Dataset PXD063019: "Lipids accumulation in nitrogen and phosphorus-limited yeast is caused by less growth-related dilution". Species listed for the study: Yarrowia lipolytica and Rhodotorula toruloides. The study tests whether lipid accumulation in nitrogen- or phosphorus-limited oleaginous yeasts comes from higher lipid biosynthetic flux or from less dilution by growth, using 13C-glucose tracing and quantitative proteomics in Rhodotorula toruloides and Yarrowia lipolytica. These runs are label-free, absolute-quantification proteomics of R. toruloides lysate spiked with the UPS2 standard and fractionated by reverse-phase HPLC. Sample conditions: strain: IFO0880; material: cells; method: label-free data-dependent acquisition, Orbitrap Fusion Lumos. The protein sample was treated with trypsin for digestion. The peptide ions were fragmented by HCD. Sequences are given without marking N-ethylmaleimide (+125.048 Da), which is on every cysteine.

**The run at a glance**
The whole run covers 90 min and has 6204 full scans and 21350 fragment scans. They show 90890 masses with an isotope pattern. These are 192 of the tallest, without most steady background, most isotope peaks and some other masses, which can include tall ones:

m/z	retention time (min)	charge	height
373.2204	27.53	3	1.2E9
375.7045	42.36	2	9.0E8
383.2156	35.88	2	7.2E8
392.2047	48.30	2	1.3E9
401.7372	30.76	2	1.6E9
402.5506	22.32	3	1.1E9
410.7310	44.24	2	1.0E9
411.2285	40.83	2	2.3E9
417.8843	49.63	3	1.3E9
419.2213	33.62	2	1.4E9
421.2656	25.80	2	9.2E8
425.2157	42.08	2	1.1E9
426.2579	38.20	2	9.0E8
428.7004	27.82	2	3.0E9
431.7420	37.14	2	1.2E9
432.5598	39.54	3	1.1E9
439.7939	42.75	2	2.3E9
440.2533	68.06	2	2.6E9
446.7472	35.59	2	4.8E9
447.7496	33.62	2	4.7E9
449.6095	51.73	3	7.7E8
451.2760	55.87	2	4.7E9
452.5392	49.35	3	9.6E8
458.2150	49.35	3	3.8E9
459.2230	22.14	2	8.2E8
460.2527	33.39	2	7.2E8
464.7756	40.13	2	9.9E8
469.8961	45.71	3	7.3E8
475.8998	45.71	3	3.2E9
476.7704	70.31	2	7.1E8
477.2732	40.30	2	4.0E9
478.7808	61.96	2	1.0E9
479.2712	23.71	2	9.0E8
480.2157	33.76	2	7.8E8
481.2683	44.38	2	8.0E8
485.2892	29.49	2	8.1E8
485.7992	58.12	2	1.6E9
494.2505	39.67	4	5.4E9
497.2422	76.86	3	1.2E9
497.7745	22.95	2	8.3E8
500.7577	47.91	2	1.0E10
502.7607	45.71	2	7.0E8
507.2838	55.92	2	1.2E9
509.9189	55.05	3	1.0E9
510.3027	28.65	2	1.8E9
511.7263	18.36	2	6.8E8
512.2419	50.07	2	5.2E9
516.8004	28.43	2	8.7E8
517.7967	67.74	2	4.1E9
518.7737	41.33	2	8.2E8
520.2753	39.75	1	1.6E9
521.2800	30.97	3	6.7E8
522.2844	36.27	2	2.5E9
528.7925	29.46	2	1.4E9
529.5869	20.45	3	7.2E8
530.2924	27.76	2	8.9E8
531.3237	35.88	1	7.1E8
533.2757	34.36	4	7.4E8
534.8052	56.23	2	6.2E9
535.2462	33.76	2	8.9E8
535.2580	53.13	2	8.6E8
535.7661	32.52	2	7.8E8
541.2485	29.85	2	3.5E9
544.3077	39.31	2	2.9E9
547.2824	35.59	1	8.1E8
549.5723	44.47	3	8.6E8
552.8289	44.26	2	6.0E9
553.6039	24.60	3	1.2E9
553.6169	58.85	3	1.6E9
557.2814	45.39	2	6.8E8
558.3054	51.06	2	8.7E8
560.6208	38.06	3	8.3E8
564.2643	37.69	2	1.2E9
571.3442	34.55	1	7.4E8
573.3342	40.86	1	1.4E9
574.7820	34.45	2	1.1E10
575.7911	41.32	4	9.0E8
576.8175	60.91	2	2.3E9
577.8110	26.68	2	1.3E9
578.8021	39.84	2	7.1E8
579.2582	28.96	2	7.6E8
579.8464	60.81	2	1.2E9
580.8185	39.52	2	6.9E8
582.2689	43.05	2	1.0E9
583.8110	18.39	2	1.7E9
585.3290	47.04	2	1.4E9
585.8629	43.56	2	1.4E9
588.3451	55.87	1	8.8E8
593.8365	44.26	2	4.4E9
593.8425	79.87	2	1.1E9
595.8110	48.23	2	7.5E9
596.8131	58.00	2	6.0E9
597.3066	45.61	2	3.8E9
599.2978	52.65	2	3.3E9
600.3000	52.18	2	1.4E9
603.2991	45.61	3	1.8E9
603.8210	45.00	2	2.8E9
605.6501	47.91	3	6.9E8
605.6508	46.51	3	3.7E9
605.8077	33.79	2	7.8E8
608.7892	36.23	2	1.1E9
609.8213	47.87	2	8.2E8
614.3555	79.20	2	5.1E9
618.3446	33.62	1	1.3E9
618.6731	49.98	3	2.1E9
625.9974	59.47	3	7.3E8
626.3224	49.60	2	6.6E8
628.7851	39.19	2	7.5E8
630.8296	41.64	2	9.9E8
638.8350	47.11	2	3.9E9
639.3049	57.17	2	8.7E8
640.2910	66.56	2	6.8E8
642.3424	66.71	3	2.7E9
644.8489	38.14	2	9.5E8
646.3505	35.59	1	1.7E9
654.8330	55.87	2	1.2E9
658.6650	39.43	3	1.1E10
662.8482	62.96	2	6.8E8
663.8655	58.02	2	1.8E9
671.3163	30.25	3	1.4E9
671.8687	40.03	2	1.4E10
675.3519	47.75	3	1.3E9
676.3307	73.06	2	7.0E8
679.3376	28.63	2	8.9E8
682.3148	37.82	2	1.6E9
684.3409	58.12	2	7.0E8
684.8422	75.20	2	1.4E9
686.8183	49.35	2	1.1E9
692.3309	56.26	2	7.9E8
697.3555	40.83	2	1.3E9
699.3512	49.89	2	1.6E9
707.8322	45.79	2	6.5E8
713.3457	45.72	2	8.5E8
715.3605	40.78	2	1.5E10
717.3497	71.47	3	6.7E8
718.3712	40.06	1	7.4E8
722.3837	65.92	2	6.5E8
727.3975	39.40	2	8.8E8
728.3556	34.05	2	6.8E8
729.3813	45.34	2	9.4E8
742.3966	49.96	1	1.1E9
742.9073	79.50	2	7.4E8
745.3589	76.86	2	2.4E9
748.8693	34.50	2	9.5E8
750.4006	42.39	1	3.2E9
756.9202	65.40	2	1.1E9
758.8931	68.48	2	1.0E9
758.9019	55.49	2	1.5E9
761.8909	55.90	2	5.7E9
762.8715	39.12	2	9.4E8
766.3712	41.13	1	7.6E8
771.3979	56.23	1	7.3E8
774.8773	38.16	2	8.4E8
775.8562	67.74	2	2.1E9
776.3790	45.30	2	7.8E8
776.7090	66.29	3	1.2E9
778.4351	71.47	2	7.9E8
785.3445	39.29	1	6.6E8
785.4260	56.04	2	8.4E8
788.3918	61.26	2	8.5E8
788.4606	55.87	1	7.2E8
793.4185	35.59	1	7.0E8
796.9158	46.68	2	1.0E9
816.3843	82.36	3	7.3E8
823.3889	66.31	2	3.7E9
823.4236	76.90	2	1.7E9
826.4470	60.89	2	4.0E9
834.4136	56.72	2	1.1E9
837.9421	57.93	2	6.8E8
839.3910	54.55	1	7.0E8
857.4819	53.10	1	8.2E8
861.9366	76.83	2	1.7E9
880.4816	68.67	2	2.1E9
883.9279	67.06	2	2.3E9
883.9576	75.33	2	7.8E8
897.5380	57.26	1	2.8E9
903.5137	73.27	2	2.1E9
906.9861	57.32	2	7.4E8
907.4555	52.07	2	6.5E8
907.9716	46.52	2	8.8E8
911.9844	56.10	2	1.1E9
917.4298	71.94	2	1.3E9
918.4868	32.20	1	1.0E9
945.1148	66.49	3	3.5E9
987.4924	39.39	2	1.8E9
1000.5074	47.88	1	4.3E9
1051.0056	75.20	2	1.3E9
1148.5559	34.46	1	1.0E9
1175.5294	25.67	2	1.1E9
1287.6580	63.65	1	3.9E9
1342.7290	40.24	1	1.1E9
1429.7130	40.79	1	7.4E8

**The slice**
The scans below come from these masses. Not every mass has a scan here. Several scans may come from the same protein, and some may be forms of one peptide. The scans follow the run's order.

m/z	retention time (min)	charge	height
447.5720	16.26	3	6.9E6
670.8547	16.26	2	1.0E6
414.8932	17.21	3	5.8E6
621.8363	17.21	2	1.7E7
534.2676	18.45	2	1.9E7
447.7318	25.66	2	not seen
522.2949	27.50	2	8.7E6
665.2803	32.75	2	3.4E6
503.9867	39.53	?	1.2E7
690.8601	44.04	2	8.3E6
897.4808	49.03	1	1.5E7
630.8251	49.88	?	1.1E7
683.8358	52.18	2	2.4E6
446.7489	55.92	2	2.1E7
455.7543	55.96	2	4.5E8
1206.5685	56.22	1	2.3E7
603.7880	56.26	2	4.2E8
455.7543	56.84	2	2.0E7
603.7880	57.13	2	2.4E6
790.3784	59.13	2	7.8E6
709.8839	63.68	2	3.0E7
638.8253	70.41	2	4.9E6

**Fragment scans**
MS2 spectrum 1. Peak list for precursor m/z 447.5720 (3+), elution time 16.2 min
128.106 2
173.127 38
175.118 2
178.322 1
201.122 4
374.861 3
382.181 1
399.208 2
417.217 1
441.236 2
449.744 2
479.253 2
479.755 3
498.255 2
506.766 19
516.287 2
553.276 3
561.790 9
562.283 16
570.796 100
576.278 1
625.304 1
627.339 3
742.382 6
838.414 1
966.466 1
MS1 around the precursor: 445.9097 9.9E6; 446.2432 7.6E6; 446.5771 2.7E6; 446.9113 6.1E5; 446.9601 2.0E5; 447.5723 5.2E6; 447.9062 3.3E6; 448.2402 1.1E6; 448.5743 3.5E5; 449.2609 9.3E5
Proposed peptide: SIQNRPEVNQR
Conf.: 0.99
Protein: BY PROTMAP: gi|472580417|gb|EMS18221.1| kinesin family member 11 [Rhodosporidium toruloides NP11] gi|647403675|emb|CDR49759.1| RHTO0S32e00254g1_1 [Rhodosporidium toruloides] (FGENESH: predicted gene_16.23, A0A0K3CV08)
Assignments: y(1) 175.118 | y(3) 417.217 | y(4) 516.287 | y(6) 742.382 | y(7)(2+) 449.744 | y(8)(2+) 506.766 | y(9)(2+) 570.796 | y(10)(2+) 627.339 | b(2) 201.122 | y(3)-H2O 399.208 | y(7)-NH3(2+) 441.236 | y(8)-NH3(2+) 498.255 | y(9)-H2O(2+) 561.790 | y(9)-NH3(2+) 562.283 | a(2) 173.127

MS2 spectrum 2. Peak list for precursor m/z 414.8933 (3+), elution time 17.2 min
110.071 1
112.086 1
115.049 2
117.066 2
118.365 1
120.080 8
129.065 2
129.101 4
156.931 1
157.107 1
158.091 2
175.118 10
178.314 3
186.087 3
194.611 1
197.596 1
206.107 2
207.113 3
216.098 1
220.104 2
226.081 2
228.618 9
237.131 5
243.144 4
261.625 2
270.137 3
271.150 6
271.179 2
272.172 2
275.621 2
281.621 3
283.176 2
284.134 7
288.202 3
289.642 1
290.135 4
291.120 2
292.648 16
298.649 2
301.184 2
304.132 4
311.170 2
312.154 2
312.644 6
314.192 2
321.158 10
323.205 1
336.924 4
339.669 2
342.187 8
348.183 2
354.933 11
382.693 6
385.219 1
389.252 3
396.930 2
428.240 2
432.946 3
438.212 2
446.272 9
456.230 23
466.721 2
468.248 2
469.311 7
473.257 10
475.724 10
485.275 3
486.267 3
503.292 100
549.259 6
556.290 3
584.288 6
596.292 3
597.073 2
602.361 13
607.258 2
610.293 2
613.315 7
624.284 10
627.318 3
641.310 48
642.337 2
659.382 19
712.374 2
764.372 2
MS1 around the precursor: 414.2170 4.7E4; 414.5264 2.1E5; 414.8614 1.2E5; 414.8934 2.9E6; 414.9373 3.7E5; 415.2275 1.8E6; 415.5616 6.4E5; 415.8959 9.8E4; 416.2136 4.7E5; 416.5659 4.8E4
Proposed peptide: RNANQGVGGTLR
Conf.: 0.99
Protein: a variant or close relative of Autophagy-related protein 18 (Rt10032_c09g4064, A0A511KI58)
Assignments: y(1) 175.118 | y(2) 288.202 | y(3) 389.252 | y(4) 446.272 | y(5) 503.292 | y(6) 602.361 | y(7) 659.382 | b(2) 271.150 | b(3) 342.187 | b(4) 456.230 | b(4)(2+) 228.618 | b(5) 584.288 | b(5)(2+) 292.648 | b(6) 641.310 | b(6)(2+) 321.158 | y(1)-H2O 157.107 | y(1)-NH3 158.091 | y(2)-NH3 271.179 | y(5)-NH3 486.267 | y(5)-H2O(2+) 243.144 | y(8)-H2O(2+) 385.219 | b(4)-NH3(2+) 220.104 | b(5)-NH3(2+) 284.134 | b(6)-NH3 624.284 | b(6)-H2O(2+) 312.154 | b(6)-NH3(2+) 312.644 | a(3) 314.192 | a(5) 556.290 | a(6) 613.315 | internal GG 115.049 | internal NA 186.087 | internal GGT 216.098 | immonium R-NH3 112.086

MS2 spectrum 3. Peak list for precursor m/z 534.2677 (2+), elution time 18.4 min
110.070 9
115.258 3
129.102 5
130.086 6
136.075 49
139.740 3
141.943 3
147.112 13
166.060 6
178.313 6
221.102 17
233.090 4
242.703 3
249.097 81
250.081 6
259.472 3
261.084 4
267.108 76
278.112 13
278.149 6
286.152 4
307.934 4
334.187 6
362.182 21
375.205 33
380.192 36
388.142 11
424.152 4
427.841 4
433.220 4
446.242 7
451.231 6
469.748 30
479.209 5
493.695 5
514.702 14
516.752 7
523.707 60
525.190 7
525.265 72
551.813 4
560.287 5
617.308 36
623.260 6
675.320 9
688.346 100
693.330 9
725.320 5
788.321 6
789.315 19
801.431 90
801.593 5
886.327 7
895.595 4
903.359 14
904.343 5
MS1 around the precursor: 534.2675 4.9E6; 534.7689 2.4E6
Proposed peptide: EHIAGNAPMK
Conf.: 0.99
Protein: RHTO0S16e04984g1_1 (RHTO0S_16e04984g, A0A061BEA5)
Assignments: y(1) 147.112 | y(2) 278.149 | y(3) 375.205 | y(4) 446.242 | y(5) 560.287 | y(6) 617.308 | y(7) 688.346 | y(8) 801.431 | y(9)(2+) 469.748 | b(2) 267.108 | b(3) 380.192 | b(4) 451.231 | b(7) 693.330 | y(1)-H2O 129.102 | y(1)-NH3 130.086 | b(2)-H2O 249.097 | b(3)-H2O 362.182 | b(4)-H2O 433.220 | b(7)-H2O 675.320 | precursor-H2O(2+) 525.265 | immonium H 110.070

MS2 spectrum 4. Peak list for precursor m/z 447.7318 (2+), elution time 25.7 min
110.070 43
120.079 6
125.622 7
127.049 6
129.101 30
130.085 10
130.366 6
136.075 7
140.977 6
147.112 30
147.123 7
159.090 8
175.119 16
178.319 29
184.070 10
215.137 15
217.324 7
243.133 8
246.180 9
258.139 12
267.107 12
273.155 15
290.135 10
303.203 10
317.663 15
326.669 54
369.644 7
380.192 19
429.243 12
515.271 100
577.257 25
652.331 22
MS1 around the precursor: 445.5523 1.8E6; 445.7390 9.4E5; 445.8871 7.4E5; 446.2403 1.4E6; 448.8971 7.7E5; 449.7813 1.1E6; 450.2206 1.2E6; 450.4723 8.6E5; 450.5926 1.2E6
Proposed peptide: no confident match

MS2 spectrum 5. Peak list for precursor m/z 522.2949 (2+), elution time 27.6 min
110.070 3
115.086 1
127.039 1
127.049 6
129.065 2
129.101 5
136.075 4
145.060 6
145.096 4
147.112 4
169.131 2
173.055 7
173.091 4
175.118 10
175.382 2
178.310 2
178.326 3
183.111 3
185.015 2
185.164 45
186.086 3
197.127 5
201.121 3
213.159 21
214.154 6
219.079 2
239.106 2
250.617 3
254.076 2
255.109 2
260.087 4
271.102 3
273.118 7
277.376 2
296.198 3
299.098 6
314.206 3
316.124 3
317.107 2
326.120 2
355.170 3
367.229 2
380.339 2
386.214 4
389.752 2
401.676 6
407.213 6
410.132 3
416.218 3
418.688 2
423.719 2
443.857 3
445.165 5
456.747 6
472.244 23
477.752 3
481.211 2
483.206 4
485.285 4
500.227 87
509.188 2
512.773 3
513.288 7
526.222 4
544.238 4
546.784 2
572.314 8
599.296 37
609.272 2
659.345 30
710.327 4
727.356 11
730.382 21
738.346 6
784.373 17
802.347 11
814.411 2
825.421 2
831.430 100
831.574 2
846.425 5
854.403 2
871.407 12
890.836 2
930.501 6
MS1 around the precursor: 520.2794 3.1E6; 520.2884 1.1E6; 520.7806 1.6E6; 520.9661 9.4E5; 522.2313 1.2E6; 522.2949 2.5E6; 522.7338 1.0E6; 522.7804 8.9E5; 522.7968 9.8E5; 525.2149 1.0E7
Proposed peptide: IVTASSVNPR
Conf.: 0.99
Protein: DUF952 domain protein (FGENESH: predicted gene_6.267, A0A0K3CCK0)
Assignments: y(1) 175.118 | y(3) 386.214 | y(4) 485.285 | y(5) 572.314 | y(6) 659.345 | y(7) 730.382 | y(8) 831.430 | y(8)(2+) 416.218 | y(9) 930.501 | b(2) 213.159 | b(3) 314.206 | y(8)-H2O(2+) 407.213 | y(9)-H2O(2+) 456.747 | b(3)-H2O 296.198 | b(4)-H2O 367.229 | a(2) 185.164 | precursor-H2O(2+) 513.288 | internal TA-CO 145.096 | internal TA 173.091 | internal VT-H2O 183.111 | internal VT 201.121

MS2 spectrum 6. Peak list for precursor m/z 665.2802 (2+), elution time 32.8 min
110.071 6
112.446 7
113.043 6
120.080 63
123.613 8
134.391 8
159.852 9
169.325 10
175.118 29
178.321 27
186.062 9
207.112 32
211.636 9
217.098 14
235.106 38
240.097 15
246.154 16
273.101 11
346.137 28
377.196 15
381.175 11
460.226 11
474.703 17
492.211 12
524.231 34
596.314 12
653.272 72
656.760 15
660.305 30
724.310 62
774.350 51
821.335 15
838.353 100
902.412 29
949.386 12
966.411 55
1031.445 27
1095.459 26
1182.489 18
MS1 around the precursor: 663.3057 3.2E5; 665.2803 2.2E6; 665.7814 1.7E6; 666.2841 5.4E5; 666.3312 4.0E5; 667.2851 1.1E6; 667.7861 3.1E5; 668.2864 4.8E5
Proposed peptide: FSEQNAEM[+15.9949]MAR
Conf.: 0.85
Lower-ranked matches: FSEQNAEMM[+15.9949]AR (0.15)
Protein: Mitochondrial import inner membrane translocase subunit (FGENESH: predicted gene_11.335, A0A061B2H9)
Assignments for the first candidate: y(1) 175.118 | y(2) 246.154 | y(3) 377.196 | y(4) 524.231 | y(5) 653.272 | y(6) 724.310 | y(7) 838.353 | y(8) 966.411 | y(9) 1095.459 | y(10) 1182.489 | b(2) 235.106 | b(4) 492.211 | y(7)-CH4SO 774.350 | y(7)-NH3 821.335 | y(8)-CH4SO 902.412 | y(8)-NH3 949.386 | y(8)-H2O(2+) 474.703 | b(2)-H2O 217.098 | b(3)-H2O 346.137 | a(2) 207.112 | precursor-NH3(2+) 656.760 | immonium F 120.080

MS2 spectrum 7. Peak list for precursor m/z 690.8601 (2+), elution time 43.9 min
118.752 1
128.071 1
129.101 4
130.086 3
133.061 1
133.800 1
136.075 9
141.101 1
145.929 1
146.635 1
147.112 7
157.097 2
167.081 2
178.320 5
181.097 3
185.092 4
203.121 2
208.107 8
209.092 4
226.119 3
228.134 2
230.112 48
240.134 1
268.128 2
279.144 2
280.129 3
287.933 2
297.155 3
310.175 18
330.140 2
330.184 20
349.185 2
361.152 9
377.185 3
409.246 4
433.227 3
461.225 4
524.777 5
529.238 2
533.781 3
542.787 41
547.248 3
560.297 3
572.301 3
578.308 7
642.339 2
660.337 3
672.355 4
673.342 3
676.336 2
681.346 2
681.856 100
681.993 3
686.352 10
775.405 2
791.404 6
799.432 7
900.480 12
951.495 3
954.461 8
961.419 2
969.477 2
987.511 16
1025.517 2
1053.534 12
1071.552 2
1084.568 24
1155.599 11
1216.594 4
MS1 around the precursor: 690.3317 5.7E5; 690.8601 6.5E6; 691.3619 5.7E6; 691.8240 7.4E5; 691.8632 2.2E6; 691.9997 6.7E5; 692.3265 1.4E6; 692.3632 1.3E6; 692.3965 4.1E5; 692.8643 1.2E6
Proposed peptide: QPAPSTINYVYK
Conf.: 0.99
Protein: DUF952 domain protein (FGENESH: predicted gene_6.267, A0A0K3CCK0)
Assignments: y(1) 147.112 | y(2) 310.175 | y(3) 409.246 | y(4) 572.301 | y(5) 686.352 | y(6) 799.432 | y(7) 900.480 | y(8) 987.511 | y(9) 1084.568 | y(9)(2+) 542.787 | y(10) 1155.599 | y(10)(2+) 578.308 | b(2) 226.119 | b(3) 297.155 | b(10) 1071.552 | y(1)-H2O 129.101 | y(1)-NH3 130.086 | y(9)-H2O(2+) 533.781 | b(2)-H2O 208.107 | b(2)-NH3 209.092 | b(3)-H2O 279.144 | b(3)-NH3 280.129 | b(4)-NH3 377.185 | b(8)-H2O 791.404 | b(9)-H2O 954.461 | b(10)-H2O 1053.534 | b(11)-H2O 1216.594 | precursor-H2O(2+) 681.856 | internal PS-CO 157.097 | internal PS-H2O 167.081 | internal PS 185.092 | internal IN 228.134 | immonium Y 136.075

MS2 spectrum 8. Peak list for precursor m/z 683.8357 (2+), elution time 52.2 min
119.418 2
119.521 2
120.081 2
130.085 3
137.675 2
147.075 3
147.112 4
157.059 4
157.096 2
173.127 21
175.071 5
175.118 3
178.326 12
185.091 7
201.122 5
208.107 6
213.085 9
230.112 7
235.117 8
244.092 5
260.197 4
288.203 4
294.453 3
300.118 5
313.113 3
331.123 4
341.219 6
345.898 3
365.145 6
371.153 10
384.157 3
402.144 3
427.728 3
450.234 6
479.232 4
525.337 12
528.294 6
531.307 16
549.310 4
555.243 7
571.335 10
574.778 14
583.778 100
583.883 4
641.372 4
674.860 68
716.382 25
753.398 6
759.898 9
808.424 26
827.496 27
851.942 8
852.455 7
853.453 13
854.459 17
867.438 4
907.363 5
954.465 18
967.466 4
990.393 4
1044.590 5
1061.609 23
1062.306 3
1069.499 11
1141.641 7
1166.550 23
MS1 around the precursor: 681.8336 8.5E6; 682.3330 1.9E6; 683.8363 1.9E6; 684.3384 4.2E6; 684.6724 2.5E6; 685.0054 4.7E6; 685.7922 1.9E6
Proposed peptide: SLPDSNCPPALK
Conf.: 0.99
Protein: Regulator of chromosome condensation 1/beta-lactamase-inhibitor protein II (AAT19DRAFT_12322, A0A2T0AFZ0)
Assignments: y(1) 147.112 | y(2) 260.197 | y(5) 525.337 | y(6) 753.398 | y(7) 867.438 | y(8) 954.465 | y(9) 1069.499 | y(10) 1166.550 | y(10)(2+) 583.778 | b(2) 201.122 | y(1)-NH3 130.085 | y(10)-H2O(2+) 574.778 | a(2) 173.127 | internal PDS 300.118

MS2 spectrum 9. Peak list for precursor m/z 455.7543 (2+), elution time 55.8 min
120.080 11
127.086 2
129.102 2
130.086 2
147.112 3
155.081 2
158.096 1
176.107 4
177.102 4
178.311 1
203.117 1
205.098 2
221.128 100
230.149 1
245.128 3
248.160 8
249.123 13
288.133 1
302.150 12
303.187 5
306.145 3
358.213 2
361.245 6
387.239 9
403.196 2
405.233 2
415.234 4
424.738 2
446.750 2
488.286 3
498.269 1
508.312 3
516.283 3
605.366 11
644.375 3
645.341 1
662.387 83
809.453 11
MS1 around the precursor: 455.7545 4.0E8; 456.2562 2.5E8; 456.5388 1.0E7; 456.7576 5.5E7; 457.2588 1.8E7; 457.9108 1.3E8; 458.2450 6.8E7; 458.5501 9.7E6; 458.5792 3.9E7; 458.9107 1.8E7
Proposed peptide: TFGPFITK
Conf.: 0.99
Protein: Complex III subunit 7 (AAT19DRAFT_15681, A0A2T0A7X4)
Assignments: y(1) 147.112 | y(2) 248.160 | y(3) 361.245 | y(4) 508.312 | y(5) 605.366 | y(5)(2+) 303.187 | y(6) 662.387 | y(7) 809.453 | y(7)(2+) 405.233 | b(2) 249.123 | b(3) 306.145 | b(4) 403.196 | y(1)-H2O 129.102 | y(1)-NH3 130.086 | y(2)-H2O 230.149 | y(6)-H2O 644.375 | b(3)-H2O 288.133 | b(6)-H2O 645.341 | a(2) 221.128 | precursor-H2O(2+) 446.750 | internal GP-CO 127.086 | internal GP 155.081 | internal FG-CO 177.102 | internal FG 205.098 | internal PF 245.128 | internal FGP 302.150 | internal PFI 358.213 | internal GPFI 415.234 | immonium F 120.080

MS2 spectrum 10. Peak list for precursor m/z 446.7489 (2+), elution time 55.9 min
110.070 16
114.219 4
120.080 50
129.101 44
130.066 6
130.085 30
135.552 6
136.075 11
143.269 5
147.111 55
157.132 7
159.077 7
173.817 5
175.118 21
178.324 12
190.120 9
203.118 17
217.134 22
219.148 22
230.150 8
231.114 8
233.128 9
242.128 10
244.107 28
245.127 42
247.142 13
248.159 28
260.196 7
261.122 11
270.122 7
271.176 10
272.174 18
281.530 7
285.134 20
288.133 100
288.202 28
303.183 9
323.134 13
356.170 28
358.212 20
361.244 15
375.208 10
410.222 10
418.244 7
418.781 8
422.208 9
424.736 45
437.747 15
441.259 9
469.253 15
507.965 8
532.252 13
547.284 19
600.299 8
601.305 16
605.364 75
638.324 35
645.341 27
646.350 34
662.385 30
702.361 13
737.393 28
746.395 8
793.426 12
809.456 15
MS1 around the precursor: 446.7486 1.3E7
Against scan 9, the neutral mass is about 18.01 Da lighter. The peaks in common include scan 9's y(1), y(2), y(3), y(5), y(5)(2+), y(6) and y(7). Shifted by that mass: scan 9's b(2) to 231.114, b(3) to 288.133.
Proposed peptide: T[-18.0106]FGPFITK
Conf.: 0.90
Protein: Complex III subunit 7 (AAT19DRAFT_15681, A0A2T0A7X4)
Assignments: y(1) 147.111 | y(2) 248.159 | y(3) 361.244 | y(5) 605.364 | y(5)(2+) 303.183 | y(6) 662.385 | y(7) 809.456 | b(2) 231.114 | b(3) 288.133 | b(5) 532.252 | b(6) 645.341 | b(7) 746.395 | y(1)-H2O 129.101 | y(1)-NH3 130.085 | y(2)-H2O 230.150 | b(3)-H2O 270.122 | a(2) 203.118 | precursor-H2O(2+) 437.747 | internal PF-CO 217.134 | internal PF 245.127 | internal PFI 358.212 | immonium F 120.080

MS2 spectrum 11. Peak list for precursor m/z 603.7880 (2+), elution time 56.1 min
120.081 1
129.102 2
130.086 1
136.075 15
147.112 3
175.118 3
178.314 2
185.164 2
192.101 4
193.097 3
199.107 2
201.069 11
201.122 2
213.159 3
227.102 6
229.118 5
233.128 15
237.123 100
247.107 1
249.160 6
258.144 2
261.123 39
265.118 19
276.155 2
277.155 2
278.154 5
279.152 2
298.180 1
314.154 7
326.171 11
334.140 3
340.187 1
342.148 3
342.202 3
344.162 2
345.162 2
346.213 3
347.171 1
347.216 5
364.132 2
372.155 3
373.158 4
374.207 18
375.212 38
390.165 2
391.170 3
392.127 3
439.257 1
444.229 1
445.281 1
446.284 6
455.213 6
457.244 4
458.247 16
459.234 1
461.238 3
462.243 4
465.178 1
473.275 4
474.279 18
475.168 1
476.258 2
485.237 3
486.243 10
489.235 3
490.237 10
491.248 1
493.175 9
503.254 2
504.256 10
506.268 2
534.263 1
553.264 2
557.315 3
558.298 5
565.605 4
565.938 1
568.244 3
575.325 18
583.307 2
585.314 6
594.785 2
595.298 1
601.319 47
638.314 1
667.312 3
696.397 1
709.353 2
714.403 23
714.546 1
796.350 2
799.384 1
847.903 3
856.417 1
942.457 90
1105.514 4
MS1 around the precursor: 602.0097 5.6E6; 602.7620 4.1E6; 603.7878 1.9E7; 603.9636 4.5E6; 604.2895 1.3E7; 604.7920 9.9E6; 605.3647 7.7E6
Proposed peptide: TYCLPEVEK
Conf.: 0.99
Protein: Phosphomannomutase (FGENESH: predicted gene_1.781, A0A0K3C8W8)
Assignments: y(1) 147.112 | y(2) 276.155 | y(5) 601.319 | y(6) 714.403 | y(7) 942.457 | y(8) 1105.514 | y(8)(2+) 553.264 | b(2) 265.118 | b(3) 493.175 | y(1)-H2O 129.102 | y(1)-NH3 130.086 | y(2)-H2O 258.144 | y(5)-H2O 583.307 | y(6)-H2O 696.397 | b(2)-H2O 247.107 | b(3)-H2O 475.168 | a(2) 237.123 | a(3) 465.178 | precursor-H2O(2+) 594.785 | internal PE-CO 199.107 | internal EV-CO 201.122 | internal PE 227.102 | internal EV 229.118 | internal CL-CO 314.154 | internal PEV 326.171 | internal LPE 340.187 | internal CL 342.148 | internal YC-CO 364.132 | internal YC 392.127 | internal LPEV 439.257 | internal PEVE 455.213 | internal CLPE 568.244 | immonium Y 136.075

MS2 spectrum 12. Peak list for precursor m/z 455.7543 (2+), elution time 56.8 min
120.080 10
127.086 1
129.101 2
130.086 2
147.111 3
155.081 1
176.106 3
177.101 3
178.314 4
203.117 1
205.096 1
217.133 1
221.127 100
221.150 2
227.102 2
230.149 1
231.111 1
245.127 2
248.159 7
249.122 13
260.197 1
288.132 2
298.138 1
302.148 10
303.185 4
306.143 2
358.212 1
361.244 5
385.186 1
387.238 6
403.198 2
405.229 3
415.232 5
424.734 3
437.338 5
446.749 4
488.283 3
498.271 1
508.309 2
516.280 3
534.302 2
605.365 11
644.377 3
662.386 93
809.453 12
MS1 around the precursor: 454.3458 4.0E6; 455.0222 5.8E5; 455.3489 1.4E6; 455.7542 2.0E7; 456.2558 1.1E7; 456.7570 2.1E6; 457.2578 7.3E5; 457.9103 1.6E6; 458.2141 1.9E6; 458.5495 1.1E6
The same precursor as scan 9. The peaks in common include that scan's y(2), y(3), y(4), y(5), y(5)(2+), y(6), y(7) and y(7)(2+).
Proposed peptide: TFGPFITK
Conf.: 0.99
Protein: Complex III subunit 7 (AAT19DRAFT_15681, A0A2T0A7X4)
Assignments: y(1) 147.111 | y(2) 248.159 | y(3) 361.244 | y(4) 508.309 | y(5) 605.365 | y(5)(2+) 303.185 | y(6) 662.386 | y(7) 809.453 | y(7)(2+) 405.229 | b(2) 249.122 | b(3) 306.143 | b(4) 403.198 | y(1)-H2O 129.101 | y(1)-NH3 130.086 | y(2)-H2O 230.149 | y(6)-H2O 644.377 | b(2)-H2O 231.111 | b(3)-H2O 288.132 | b(4)-H2O 385.186 | a(2) 221.127 | precursor-H2O(2+) 446.749 | internal GP-CO 127.086 | internal GP 155.081 | internal FG-CO 177.101 | internal FG 205.096 | internal PF-CO 217.133 | internal PF 245.127 | internal FGP 302.148 | internal PFI 358.212 | internal GPFI 415.232 | immonium F 120.080

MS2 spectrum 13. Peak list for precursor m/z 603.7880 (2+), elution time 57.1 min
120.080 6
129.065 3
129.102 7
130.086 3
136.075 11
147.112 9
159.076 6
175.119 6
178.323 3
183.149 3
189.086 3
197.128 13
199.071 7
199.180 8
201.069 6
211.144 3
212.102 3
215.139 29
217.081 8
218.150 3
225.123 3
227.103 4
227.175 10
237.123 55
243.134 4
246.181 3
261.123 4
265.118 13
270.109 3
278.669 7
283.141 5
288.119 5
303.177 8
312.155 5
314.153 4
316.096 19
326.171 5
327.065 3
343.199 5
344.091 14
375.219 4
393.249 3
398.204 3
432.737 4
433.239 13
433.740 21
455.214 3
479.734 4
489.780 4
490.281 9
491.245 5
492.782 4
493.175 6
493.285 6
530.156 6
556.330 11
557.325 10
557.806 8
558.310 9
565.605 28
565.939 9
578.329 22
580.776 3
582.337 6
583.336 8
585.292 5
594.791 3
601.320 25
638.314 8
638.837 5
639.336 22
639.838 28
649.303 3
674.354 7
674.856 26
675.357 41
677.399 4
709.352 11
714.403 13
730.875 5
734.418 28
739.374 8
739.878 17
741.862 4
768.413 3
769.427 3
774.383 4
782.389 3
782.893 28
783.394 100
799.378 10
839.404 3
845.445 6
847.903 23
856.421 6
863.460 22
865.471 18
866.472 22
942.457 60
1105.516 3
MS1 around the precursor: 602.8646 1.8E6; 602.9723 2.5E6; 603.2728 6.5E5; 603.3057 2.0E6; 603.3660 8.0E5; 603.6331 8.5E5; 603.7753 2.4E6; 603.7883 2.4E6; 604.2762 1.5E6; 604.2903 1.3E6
The same precursor as scan 11. Recurring here: that scan's b(2), b(3), y(1), y(5), y(6), y(7) and y(8).
Proposed peptide: TYCLPEVEK
Conf.: 0.99
Protein: Phosphomannomutase (FGENESH: predicted gene_1.781, A0A0K3C8W8)
Assignments: y(1) 147.112 | y(3) 375.219 | y(5) 601.320 | y(6) 714.403 | y(7) 942.457 | y(8) 1105.516 | b(2) 265.118 | b(3) 493.175 | y(1)-H2O 129.102 | y(1)-NH3 130.086 | a(2) 237.123 | precursor-H2O(2+) 594.791 | immonium Y 136.075

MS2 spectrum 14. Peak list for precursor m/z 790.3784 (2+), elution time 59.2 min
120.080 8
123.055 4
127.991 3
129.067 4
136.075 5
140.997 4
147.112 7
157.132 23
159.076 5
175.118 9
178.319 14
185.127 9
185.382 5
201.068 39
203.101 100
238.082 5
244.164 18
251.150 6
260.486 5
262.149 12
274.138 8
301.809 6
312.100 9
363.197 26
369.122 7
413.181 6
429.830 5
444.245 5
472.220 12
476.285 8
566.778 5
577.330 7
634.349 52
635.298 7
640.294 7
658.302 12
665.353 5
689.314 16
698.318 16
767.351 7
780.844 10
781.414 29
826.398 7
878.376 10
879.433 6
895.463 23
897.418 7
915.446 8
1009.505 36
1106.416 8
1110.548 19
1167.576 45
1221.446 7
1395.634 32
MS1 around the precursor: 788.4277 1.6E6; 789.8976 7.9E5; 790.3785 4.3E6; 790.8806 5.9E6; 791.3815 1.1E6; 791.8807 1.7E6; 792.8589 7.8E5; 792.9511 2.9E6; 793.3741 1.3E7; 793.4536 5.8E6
Proposed peptide: ALCGTNNFGTITSR
Conf.: 0.99
Protein: Probable acetate kinase (FGENESH: predicted gene_3.561, A0A0K3C947)
Assignments: y(1) 175.118 | y(2) 262.149 | y(3) 363.197 | y(4) 476.285 | y(5) 577.330 | y(6) 634.349 | y(7) 781.414 | y(8) 895.463 | y(9) 1009.505 | y(10) 1110.548 | y(11) 1167.576 | y(12) 1395.634 | y(12)(2+) 698.318 | b(2) 185.127 | b(3) 413.181 | y(12)-H2O(2+) 689.314 | a(2) 157.132 | internal GT 159.076 | immonium F 120.080

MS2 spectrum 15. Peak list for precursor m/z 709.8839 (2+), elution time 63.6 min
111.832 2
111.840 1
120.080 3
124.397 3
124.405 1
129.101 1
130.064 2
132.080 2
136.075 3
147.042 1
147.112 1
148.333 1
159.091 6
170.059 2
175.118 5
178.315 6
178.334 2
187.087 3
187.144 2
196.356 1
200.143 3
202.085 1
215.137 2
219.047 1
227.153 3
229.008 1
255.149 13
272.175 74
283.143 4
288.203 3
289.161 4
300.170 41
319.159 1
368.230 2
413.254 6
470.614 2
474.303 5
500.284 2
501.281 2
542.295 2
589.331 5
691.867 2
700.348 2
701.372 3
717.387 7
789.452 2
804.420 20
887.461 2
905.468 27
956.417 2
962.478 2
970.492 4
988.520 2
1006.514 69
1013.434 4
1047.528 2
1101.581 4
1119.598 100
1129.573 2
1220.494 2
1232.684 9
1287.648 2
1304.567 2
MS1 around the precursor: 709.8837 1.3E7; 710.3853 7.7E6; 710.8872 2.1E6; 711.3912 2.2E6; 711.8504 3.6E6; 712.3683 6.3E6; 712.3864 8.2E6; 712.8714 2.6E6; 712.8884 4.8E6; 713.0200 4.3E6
Proposed peptide: WIITTSQDSVIR
Conf.: 0.99
Protein: Autophagy-related protein 18 (Rt10032_c09g4064, A0A511KI58)
Assignments: y(1) 175.118 | y(2) 288.203 | y(4) 474.303 | y(5) 589.331 | y(6) 717.387 | y(7) 804.420 | y(8) 905.468 | y(9) 1006.514 | y(10) 1119.598 | y(11) 1232.684 | b(2) 300.170 | b(3) 413.254 | y(8)-H2O 887.461 | y(10)-H2O 1101.581 | a(2) 272.175 | precursor-NH3(2+) 701.372 | internal IT-CO 187.144 | internal IT 215.137 | immonium W 159.091

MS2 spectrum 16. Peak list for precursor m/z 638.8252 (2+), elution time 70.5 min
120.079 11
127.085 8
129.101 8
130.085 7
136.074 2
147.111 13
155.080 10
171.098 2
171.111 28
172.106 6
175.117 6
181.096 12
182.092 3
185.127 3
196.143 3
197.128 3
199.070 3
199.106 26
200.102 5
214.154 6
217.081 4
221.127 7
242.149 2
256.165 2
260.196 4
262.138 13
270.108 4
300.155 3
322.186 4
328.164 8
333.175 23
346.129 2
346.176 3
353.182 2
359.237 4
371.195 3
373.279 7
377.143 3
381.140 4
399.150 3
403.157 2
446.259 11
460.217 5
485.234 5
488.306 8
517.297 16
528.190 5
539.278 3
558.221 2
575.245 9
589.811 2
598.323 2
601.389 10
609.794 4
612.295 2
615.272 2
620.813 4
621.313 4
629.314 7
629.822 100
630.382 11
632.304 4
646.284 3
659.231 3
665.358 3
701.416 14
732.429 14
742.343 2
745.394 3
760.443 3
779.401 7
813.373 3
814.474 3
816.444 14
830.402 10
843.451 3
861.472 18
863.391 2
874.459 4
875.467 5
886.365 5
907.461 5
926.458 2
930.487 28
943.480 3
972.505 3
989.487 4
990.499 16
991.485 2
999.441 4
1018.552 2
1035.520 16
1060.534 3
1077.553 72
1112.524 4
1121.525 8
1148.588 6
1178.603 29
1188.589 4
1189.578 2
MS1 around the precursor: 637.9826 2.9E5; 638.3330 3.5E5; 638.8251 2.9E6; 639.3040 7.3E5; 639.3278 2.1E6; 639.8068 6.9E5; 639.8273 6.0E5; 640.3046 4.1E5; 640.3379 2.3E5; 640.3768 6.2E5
Proposed peptide: QASQ[+0.9840]EMLDLLK
Conf.: 0.99
Protein: Phosphomannomutase (FGENESH: predicted gene_1.781, A0A0K3C8W8)
Assignments: y(1) 147.111 | y(2) 260.196 | y(3) 373.279 | y(4) 488.306 | y(5) 601.389 | y(6) 732.429 | y(7) 861.472 | y(9) 1077.553 | y(9)(2+) 539.278 | y(10) 1148.588 | b(2) 200.102 | y(1)-H2O 129.101 | y(1)-NH3 130.085 | y(8)-H2O 972.505 | b(2)-H2O 182.092 | b(3)-NH3 270.108 | b(4)-NH3 399.150 | b(5)-NH3 528.190 | b(6)-NH3 659.231 | b(8)-H2O 886.365 | b(9)-H2O 999.441 | b(10)-H2O 1112.524 | a(2) 172.106 | precursor-H2O(2+) 629.822 | internal SQ[+0.9840]-H2O 199.070 | internal SQ[+0.9840] 217.081

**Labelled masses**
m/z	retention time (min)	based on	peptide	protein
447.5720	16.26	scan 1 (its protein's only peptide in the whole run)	SIQNRPEVNQR	BY PROTMAP: gi|472580417|gb|EMS18221.1| kinesin family member 11 [Rhodosporidium toruloides NP11] gi|647403675|emb|CDR49759.1| RHTO0S32e00254g1_1 [Rhodosporidium toruloides] (A0A0K3CV08) (rests on one peptide)
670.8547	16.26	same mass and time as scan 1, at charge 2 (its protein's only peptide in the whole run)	SIQNRPEVNQR	BY PROTMAP: gi|472580417|gb|EMS18221.1| kinesin family member 11 [Rhodosporidium toruloides NP11] gi|647403675|emb|CDR49759.1| RHTO0S32e00254g1_1 [Rhodosporidium toruloides] (A0A0K3CV08) (rests on one peptide)
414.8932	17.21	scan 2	RNANQGVGGTLR	a variant or close relative of Autophagy-related protein 18 (A0A511KI58)
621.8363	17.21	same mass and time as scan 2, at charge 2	RNANQGVGGTLR	a variant or close relative of Autophagy-related protein 18 (A0A511KI58)
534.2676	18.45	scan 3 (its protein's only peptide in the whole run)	EHIAGNAPMK	RHTO0S16e04984g1_1 (A0A061BEA5) (rests on one peptide)
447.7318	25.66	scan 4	no label	-
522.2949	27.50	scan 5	IVTASSVNPR	DUF952 domain protein (A0A0K3CCK0)
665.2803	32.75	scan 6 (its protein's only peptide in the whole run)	FSEQNAEM[+15.9949]MAR (site uncertain)	Mitochondrial import inner membrane translocase subunit (A0A061B2H9) (rests on one peptide)
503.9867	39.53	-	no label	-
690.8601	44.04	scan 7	QPAPSTINYVYK	DUF952 domain protein (A0A0K3CCK0)
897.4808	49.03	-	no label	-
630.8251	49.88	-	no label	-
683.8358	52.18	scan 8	SLPDSNCPPALK	Regulator of chromosome condensation 1/beta-lactamase-inhibitor protein II (A0A2T0AFZ0)
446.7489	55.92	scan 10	T[-18.0106]FGPFITK	Complex III subunit 7 (A0A2T0A7X4)
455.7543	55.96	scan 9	TFGPFITK	Complex III subunit 7 (A0A2T0A7X4)
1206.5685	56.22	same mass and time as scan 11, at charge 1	TYCLPEVEK	Phosphomannomutase (A0A0K3C8W8)
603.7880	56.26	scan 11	TYCLPEVEK	Phosphomannomutase (A0A0K3C8W8)
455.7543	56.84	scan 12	TFGPFITK	Complex III subunit 7 (A0A2T0A7X4)
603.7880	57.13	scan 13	TYCLPEVEK	Phosphomannomutase (A0A0K3C8W8)
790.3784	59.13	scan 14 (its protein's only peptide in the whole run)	ALCGTNNFGTITSR	Probable acetate kinase (A0A0K3C947) (rests on one peptide)
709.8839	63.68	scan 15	WIITTSQDSVIR	Autophagy-related protein 18 (A0A511KI58)
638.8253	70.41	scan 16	QASQ[+0.9840]EMLDLLK	Phosphomannomutase (A0A0K3C8W8)

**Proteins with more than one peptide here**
- Scans 2 and 15: 2 peptides of Autophagy-related protein 18 (Rt10032_c09g4064, A0A511KI58) or of its close relatives.
- Scans 5 and 7: 2 peptides of DUF952 domain protein (FGENESH: predicted gene_6.267, A0A0K3CCK0). These scans cover residues 5-26 of its 142 residues.
- Scans 11, 13 and 16: 2 peptides of Phosphomannomutase (FGENESH: predicted gene_1.781, A0A0K3C8W8). These scans cover residues 33-43 and 203-211 of its 260 residues.